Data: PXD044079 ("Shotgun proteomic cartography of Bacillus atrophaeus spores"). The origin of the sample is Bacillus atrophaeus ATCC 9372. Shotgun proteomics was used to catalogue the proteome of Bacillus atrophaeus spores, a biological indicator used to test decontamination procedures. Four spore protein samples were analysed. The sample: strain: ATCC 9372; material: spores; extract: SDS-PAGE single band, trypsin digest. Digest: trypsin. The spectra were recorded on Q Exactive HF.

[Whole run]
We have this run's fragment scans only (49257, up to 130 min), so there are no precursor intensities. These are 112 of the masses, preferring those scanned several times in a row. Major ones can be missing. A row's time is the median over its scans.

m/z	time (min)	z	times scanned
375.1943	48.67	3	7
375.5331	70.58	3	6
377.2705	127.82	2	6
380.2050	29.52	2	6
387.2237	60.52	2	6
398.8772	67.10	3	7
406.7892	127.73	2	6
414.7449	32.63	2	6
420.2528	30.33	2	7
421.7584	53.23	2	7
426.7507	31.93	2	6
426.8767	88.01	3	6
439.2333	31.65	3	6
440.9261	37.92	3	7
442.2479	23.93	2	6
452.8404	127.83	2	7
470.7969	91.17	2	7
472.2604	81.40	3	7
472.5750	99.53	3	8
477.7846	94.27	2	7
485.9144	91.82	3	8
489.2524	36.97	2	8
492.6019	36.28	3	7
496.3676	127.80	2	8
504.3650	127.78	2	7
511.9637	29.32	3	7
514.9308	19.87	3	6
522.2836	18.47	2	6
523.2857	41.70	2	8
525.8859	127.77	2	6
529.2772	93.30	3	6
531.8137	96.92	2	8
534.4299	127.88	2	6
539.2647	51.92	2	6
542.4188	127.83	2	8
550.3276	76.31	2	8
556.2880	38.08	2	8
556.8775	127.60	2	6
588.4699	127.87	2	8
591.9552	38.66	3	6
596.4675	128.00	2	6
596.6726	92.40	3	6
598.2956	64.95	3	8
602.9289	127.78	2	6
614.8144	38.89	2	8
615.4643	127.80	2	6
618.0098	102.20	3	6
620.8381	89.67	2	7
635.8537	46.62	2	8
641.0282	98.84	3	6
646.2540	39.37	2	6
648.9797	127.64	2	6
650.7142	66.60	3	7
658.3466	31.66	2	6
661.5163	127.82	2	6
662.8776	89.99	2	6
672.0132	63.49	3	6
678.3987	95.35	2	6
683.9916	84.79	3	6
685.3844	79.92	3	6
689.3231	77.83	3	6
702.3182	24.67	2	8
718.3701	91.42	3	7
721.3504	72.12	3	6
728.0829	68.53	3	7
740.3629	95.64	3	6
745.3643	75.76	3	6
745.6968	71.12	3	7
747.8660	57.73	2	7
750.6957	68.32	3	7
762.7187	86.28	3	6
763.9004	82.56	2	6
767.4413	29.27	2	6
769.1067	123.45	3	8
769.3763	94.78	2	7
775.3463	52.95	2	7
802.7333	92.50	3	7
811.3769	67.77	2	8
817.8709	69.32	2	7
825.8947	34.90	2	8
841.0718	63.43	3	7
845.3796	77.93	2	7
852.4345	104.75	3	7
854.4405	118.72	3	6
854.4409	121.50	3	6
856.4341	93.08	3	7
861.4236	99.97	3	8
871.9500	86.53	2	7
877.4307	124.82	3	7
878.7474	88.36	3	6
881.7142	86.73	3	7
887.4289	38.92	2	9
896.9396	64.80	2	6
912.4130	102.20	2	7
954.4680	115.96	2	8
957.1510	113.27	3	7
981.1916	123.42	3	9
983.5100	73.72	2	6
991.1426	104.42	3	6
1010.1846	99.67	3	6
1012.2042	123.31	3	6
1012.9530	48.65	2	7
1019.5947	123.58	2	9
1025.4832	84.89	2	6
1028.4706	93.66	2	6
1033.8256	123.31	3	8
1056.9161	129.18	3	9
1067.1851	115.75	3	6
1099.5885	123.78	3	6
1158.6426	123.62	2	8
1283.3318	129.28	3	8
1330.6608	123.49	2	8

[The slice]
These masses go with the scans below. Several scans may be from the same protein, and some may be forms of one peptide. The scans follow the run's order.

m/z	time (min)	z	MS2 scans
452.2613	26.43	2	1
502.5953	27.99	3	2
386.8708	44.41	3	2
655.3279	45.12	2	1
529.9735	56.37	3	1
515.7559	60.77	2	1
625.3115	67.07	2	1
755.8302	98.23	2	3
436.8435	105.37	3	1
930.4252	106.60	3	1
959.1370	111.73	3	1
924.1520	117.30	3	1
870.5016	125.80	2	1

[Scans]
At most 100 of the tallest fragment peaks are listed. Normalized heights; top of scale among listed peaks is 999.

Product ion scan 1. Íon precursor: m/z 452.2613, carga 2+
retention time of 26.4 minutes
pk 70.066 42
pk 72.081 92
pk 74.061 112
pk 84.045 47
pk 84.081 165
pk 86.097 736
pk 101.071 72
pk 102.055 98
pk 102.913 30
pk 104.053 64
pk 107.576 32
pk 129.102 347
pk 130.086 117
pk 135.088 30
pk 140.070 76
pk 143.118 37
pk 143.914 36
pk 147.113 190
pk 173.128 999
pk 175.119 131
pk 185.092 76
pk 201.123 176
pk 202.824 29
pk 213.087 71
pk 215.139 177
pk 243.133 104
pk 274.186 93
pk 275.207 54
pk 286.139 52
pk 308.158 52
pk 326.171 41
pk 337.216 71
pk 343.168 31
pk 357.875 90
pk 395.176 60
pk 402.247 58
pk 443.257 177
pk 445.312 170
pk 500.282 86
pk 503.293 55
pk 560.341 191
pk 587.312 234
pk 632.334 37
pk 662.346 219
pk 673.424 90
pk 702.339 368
Proposed peptide: ETLDGLKK
Posterior probability: 99%
Source protein: Septation ring formation regulator EzrA (ezrA, A0ABN3ZBP9)
Peak assignments: 147.113 y1, 275.207 y2, 445.312 y4, 560.341 y5, 673.424 y6, 337.216 y6^2, 129.102 y1-18, 130.086 y1-17, 213.087 b2-18, 326.171 b3-18, 102.055 a1, 443.257 precursor-18^2, 286.139 int(LDG), 74.061 Imm-T, 84.045 Imm-E-18, 84.081 Imm-K-17, 86.097 Imm-L/I

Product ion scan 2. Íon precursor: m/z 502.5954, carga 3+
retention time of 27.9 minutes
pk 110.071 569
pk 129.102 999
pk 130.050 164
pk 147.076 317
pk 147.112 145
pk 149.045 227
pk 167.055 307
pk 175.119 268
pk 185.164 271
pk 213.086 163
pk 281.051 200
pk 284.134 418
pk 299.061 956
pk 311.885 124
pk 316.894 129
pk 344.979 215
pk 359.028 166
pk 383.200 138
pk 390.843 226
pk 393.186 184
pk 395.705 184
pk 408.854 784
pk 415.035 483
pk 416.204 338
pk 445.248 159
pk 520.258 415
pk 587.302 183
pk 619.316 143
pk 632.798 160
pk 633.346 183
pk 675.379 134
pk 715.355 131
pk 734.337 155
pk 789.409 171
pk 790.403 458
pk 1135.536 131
Proposed peptide: KIESEQSALHVHQ
Posterior probability: 99%
Source protein: Septation ring formation regulator EzrA (ezrA, A0ABN3ZBP9)
Peak assignments: 147.076 y1, 284.134 y2, 383.200 y3, 520.258 y4, 633.346 y5, 1135.536 y10, 632.798 y11^2, 587.302 b5, 715.355 b6, 130.050 y1-17, 393.186 b7-17^2, 110.071 Imm-H

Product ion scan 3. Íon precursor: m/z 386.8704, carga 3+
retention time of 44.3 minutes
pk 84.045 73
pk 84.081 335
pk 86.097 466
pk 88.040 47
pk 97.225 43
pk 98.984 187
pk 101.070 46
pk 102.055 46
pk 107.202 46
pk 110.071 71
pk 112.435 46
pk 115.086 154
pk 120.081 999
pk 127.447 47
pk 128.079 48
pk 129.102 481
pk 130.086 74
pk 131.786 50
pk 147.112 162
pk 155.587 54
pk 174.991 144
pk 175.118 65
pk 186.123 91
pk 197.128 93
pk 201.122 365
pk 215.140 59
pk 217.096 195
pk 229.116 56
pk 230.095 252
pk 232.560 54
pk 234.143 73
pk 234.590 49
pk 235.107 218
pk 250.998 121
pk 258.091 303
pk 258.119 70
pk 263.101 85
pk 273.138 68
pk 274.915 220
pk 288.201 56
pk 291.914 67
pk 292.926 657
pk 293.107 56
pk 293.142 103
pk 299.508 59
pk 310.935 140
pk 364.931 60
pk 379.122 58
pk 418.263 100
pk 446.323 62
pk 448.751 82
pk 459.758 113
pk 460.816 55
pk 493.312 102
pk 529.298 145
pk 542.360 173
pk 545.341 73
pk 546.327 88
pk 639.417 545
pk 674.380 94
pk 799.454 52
Proposed peptide: FDPC[+57.0215]PPIGKK
Posterior probability: 99%
Source protein: Inner spore coat protein (BATR1942_01030, A0ABM5LTJ9)
Peak assignments: 147.112 y1, 542.360 y5, 639.417 y6, 799.454 y7, 448.751 y8^2, 263.101 b2, 129.102 y1-18, 130.086 y1-17, 235.107 a2, 493.312 int(PPIGK), 84.081 Imm-K-17, 86.097 Imm-L/I, 88.040 Imm-D, 120.081 Imm-F

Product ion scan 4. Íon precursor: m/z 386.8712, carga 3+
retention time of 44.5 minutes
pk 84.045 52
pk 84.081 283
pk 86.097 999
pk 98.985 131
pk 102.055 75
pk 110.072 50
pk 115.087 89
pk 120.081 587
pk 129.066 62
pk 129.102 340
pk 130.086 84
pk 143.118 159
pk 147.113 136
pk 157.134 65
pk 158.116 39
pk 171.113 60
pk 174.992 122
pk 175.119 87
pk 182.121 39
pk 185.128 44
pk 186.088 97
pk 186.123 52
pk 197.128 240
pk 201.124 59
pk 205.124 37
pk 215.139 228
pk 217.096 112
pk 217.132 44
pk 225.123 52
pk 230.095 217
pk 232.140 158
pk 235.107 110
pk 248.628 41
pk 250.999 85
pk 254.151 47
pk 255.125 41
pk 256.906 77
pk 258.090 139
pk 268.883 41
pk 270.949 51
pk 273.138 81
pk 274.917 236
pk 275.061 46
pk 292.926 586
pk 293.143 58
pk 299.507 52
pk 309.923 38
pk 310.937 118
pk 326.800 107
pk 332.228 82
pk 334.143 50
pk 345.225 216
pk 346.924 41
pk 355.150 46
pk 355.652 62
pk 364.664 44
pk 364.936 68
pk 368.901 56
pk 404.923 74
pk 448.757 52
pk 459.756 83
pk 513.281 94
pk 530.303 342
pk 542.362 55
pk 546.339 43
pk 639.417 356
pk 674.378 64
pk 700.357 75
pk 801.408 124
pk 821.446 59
Same precursor as scan 3 and at about the same time. Recurring here: scan 3's y1, y5, y6 and y8^2.
Proposed peptide: FDPC[+57.0215]PPIGKK
Posterior probability: 98%
Source protein: Inner spore coat protein (BATR1942_01030, A0ABM5LTJ9)
Peak assignments: 147.113 y1, 332.228 y3, 542.362 y5, 639.417 y6, 448.757 y8^2, 299.507 y8^3, 129.102 y1-18, 130.086 y1-17, 235.107 a2, 84.081 Imm-K-17, 86.097 Imm-L/I, 120.081 Imm-F

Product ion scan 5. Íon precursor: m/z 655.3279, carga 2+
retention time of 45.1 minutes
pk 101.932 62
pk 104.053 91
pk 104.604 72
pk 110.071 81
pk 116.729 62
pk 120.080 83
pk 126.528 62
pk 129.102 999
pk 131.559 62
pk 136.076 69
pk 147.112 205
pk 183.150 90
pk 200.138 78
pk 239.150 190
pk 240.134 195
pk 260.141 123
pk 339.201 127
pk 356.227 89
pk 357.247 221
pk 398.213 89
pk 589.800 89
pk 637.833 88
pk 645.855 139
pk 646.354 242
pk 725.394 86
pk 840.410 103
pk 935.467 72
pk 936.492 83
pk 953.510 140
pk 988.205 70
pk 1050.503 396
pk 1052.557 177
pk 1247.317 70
Proposed peptide: MKDDQSFTPIK
Posterior probability: 99%
Source protein: Inner spore coat protein (BATR1942_01030, A0ABM5LTJ9)
Peak assignments: 147.112 y1, 357.247 y3, 935.467 y8, 1050.503 y9, 589.800 y10^2, 260.141 b2, 129.102 y1-18, 104.053 Imm-M, 120.080 Imm-F

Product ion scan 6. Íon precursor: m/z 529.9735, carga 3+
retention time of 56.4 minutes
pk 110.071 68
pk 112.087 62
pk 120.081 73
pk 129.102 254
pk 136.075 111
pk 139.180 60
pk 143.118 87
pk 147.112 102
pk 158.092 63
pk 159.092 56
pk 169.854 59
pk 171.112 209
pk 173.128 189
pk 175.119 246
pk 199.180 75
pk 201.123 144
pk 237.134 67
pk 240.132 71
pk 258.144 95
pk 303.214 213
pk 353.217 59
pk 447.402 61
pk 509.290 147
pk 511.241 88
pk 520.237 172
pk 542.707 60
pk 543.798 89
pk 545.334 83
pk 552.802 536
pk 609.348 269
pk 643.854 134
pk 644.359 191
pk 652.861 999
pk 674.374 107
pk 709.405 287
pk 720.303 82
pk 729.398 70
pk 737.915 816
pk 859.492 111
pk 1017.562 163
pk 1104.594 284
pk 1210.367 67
Proposed peptide: LGISLSGTGKELEKR
Posterior probability: 90%
Peak assignments: 175.119 y1, 303.214 y2, 545.334 y4, 674.374 y5, 859.492 y7, 1017.562 y9, 509.290 y9^2, 1104.594 y10, 552.802 y10^2, 609.348 y11^2, 652.861 y12^2, 709.405 y13^2, 737.915 y14^2, 171.112 b2, 158.092 y1-17, 543.798 y10-18^2, 643.854 y12-18^2, 644.359 y12-17^2, 729.398 y14-17^2, 353.217 b4-18, 143.118 a2, 173.128 int(IS-28), 201.123 int(IS), 240.132 int(KE-18), 258.144 int(KE), 112.087 Imm-R-17

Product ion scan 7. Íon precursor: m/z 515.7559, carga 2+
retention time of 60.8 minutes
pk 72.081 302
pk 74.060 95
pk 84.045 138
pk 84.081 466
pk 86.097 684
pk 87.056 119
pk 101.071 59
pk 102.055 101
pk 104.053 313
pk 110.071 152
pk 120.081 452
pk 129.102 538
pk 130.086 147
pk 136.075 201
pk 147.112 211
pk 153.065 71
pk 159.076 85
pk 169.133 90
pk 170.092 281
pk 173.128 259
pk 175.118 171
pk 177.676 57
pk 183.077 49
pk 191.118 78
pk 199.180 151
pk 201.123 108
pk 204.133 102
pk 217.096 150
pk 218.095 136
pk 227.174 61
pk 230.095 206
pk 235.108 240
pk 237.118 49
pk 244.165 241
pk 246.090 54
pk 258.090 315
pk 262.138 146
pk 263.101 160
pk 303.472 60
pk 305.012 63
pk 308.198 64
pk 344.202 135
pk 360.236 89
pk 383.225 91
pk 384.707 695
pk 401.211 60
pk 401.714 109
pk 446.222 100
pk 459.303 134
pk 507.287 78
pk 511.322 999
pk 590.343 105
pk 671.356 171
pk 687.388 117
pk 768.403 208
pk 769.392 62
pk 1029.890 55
Compared with scan 3, this peptide measures about 128.09 Da lighter. Recurring here: scan 3's b2 and y1. Moved by the same mass, divided by the ion's charge: scan 3's y6 to 511.322 (y5 here), y7 to 671.356 (y6 here), y8^2 to 384.707 (y7^2 here).
Proposed peptide: FDPC[+57.0215]PPIGK
Posterior probability: 99%
Source protein: Inner spore coat protein (BATR1942_01030, A0ABM5LTJ9)
Peak assignments: 147.112 y1, 204.133 y2, 511.322 y5, 671.356 y6, 768.403 y7, 384.707 y7^2, 263.101 b2, 129.102 y1-18, 130.086 y1-17, 235.108 a2, 308.198 int(PPI), 84.081 Imm-K-17, 86.097 Imm-L/I, 120.081 Imm-F

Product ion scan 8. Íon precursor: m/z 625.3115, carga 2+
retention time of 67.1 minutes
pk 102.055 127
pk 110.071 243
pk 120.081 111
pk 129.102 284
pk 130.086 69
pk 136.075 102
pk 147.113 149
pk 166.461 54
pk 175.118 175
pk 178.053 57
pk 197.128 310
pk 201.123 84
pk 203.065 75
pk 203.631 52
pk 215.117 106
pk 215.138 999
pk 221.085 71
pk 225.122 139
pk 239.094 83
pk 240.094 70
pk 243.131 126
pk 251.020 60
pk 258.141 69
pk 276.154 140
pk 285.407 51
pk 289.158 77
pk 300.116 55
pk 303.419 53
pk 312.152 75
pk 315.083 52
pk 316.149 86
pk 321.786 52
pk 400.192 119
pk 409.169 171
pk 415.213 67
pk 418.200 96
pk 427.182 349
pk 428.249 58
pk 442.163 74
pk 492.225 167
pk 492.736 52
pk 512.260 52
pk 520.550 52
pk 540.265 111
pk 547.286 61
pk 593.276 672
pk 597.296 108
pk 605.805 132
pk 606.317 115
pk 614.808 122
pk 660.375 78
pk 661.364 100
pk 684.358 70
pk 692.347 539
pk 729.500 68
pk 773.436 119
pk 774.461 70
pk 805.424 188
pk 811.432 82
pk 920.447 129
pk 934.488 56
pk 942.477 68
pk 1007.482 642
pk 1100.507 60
Proposed peptide: EISDLVTSEEK
Posterior probability: 99%
Source protein: Septation ring formation regulator EzrA (ezrA, A0ABN3ZBP9)
Peak assignments: 147.113 y1, 276.154 y2, 492.225 y4, 593.276 y5, 692.347 y6, 805.424 y7, 920.447 y8, 1007.482 y9, 243.131 b2, 129.102 y1-18, 130.086 y1-17, 258.141 y2-18, 225.122 b2-18, 312.152 b3-18, 427.182 b4-18, 540.265 b5-18, 102.055 a1, 215.138 a2, 201.123 int(IS), 203.065 int(SD), 316.149 int(ISD), 415.213 int(SDLV)

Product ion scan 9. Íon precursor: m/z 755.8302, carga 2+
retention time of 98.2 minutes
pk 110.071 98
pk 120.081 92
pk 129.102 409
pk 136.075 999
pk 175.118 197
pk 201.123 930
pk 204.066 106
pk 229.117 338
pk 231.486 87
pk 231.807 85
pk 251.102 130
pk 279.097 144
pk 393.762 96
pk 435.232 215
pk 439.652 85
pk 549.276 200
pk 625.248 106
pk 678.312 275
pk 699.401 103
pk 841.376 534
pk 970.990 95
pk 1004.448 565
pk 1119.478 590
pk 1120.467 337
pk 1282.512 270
Proposed peptide: DLYDYYENPYR
Posterior probability: 99%
Source protein: Inner spore coat protein (BATR1942_01030, A0ABM5LTJ9)
Peak assignments: 175.118 y1, 435.232 y3, 549.276 y4, 678.312 y5, 841.376 y6, 1004.448 y7, 1119.478 y8, 229.117 b2, 201.123 a2, 251.102 int(YD-28), 279.097 int(YD), 136.075 Imm-Y

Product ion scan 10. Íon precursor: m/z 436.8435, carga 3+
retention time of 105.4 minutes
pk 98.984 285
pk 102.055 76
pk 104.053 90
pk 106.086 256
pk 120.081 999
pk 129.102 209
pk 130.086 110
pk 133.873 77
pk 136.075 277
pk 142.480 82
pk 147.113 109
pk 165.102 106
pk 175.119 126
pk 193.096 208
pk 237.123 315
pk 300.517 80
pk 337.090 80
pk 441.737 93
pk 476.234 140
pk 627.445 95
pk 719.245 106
Proposed peptide: no peptide assigned

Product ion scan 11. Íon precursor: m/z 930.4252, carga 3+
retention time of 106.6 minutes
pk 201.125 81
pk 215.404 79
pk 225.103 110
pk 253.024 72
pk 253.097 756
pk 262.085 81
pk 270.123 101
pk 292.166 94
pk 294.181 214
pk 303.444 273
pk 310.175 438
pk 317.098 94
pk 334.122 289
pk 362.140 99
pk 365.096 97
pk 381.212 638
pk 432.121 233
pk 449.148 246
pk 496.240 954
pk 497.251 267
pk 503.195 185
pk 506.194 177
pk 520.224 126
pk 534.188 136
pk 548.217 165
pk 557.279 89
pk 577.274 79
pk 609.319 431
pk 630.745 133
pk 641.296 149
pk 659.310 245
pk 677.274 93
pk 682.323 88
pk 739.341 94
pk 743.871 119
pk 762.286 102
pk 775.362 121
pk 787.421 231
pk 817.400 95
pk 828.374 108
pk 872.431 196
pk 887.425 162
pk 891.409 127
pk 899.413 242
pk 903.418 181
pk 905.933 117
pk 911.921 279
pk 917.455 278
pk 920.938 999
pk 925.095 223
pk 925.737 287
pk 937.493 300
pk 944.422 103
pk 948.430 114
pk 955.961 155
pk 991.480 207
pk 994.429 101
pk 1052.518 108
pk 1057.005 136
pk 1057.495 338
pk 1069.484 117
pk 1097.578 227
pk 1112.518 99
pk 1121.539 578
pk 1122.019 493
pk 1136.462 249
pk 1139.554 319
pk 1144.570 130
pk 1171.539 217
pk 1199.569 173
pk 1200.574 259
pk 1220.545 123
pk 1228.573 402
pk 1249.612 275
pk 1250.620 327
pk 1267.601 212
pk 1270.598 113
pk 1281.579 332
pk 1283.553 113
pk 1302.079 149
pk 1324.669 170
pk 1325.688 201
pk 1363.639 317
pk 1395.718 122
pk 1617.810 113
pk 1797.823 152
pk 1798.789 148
Proposed peptide: not identified

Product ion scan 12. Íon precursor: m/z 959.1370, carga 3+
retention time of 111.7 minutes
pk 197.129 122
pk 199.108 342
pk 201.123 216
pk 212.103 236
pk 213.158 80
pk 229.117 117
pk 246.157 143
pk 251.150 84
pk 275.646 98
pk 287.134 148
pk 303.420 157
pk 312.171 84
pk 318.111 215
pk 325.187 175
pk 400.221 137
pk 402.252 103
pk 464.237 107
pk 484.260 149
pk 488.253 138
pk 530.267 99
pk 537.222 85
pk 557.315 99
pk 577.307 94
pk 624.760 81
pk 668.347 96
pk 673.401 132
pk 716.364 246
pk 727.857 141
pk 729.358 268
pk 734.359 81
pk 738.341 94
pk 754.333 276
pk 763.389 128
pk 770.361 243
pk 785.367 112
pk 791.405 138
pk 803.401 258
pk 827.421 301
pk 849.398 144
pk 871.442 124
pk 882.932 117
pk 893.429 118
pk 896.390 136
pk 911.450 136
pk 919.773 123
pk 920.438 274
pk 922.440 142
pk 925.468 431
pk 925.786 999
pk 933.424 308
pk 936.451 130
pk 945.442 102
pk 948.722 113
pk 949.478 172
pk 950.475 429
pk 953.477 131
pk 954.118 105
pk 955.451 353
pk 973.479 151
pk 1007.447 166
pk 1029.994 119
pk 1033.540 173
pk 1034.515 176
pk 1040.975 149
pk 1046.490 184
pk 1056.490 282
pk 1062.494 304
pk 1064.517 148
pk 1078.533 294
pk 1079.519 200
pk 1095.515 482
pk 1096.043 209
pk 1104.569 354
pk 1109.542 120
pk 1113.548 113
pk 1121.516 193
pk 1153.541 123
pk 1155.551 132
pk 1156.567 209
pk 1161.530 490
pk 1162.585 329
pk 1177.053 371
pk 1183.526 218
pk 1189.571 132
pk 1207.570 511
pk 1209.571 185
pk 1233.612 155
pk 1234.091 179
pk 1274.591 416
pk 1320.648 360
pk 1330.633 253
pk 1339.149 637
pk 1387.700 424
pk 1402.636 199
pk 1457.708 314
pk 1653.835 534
Proposed peptide: TPPNLYMNYQPVHLEQFSPMEALR
Posterior probability: 99%
Source protein: Inner spore coat protein (BATR1942_01030, A0ABM5LTJ9)
Peak assignments: 716.364 y6, 803.401 y7, 950.475 y8, 1078.533 y9, 1207.570 y10, 1320.648 y11, 1457.708 y12, 729.358 y12^2, 1653.835 y14, 827.421 y14^2, 1029.994 y17^2, 1095.515 y18^2, 1177.053 y19^2, 1233.612 y20^2, 1339.149 y22^2, 1387.700 y23^2, 199.108 b2, 1189.571 y10-18, 882.932 y15-17^2, 1330.633 y22-17^2, 668.347 b6-18, 953.477 precursor-17^3, 325.187 int(PNL)

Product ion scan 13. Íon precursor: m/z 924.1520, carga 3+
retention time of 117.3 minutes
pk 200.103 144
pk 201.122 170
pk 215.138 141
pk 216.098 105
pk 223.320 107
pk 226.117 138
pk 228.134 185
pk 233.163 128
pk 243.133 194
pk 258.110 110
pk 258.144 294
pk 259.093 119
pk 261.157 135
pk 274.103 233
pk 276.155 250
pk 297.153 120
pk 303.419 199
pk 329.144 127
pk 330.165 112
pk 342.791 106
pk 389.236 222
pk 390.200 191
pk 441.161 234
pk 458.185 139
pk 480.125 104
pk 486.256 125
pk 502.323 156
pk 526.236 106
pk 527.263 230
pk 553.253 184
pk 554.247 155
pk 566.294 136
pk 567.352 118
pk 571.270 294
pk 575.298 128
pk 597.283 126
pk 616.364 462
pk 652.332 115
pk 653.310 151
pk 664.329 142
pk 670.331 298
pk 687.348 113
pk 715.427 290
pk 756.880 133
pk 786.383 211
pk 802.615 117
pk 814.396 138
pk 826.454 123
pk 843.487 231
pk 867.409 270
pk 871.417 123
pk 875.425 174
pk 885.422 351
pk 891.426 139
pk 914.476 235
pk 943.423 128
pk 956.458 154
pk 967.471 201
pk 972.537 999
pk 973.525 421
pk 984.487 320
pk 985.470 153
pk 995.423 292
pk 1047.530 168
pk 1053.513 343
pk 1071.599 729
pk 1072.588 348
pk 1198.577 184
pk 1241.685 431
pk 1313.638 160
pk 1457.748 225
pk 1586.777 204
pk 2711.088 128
Proposed peptide: QAEEIVSQVSLESEGLVEQVNLIEK
Posterior probability: 99%
Source protein: Septation ring formation regulator EzrA (ezrA, A0ABN3ZBP9)
Peak assignments: 276.155 y2, 389.236 y3, 502.323 y4, 616.364 y5, 715.427 y6, 843.487 y7, 972.537 y8, 1071.599 y9, 1241.685 y11, 1457.748 y13, 200.103 b2, 329.144 b3, 458.185 b4, 571.270 b5, 670.331 b6, 885.422 b8, 984.487 b9, 1313.638 b12, 1586.777 b15, 258.144 y2-18, 826.454 y7-17, 441.161 b4-17, 553.253 b5-18, 554.247 b5-17, 652.332 b6-18, 653.310 b6-17, 867.409 b8-18, 967.471 b9-17, 1053.513 b10-18, 201.122 int(SL), 215.138 int(EI-28), 216.098 int(SQ), 228.134 int(QV), 243.133 int(EI), 259.093 int(EE), 274.103 int(SEG), 330.165 int(SLE)

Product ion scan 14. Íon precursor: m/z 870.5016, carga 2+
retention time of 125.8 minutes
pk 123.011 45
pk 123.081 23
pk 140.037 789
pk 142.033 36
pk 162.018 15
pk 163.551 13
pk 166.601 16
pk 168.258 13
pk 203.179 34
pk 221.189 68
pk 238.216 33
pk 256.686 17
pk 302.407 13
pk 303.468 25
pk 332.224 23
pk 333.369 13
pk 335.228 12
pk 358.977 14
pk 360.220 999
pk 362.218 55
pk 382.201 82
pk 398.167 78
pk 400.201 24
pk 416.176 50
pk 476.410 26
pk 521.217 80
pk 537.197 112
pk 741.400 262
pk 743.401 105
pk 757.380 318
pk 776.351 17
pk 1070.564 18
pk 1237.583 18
Proposed peptide: unassigned

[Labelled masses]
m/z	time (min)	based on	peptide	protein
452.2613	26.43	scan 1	ETLDGLKK	ezrA
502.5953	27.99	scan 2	KIESEQSALHVHQ	ezrA
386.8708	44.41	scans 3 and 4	FDPC[+57.0215]PPIGKK	Inner spore coat protein (A0ABM5LTJ9)
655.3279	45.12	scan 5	MKDDQSFTPIK	Inner spore coat protein (A0ABM5LTJ9)
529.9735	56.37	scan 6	LGISLSGTGKELEKR	-
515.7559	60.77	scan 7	FDPC[+57.0215]PPIGK	Inner spore coat protein (A0ABM5LTJ9)
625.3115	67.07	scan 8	EISDLVTSEEK	ezrA
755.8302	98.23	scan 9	DLYDYYENPYR	Inner spore coat protein (A0ABM5LTJ9)
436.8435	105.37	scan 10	unlabelled	-
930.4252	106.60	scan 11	unlabelled	-
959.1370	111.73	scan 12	TPPNLYMNYQPVHLEQFSPMEALR	Inner spore coat protein (A0ABM5LTJ9)
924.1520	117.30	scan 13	QAEEIVSQVSLESEGLVEQVNLIEK	ezrA
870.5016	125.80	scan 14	unlabelled	-

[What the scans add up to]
- Scans 1, 2, 8 and 13: 4 peptides of Septation ring formation regulator EzrA (ezrA, A0ABN3ZBP9). These scans cover residues 125-135, 417-424, 479-503 and 555-567 of its 567 residues.
- Scans 3, 4, 5, 7, 9 and 12: 5 peptides of Inner spore coat protein (BATR1942_01030, A0ABM5LTJ9). These scans cover residues 1-11, 20-29, 33-56 and 63-73 of its 82 residues.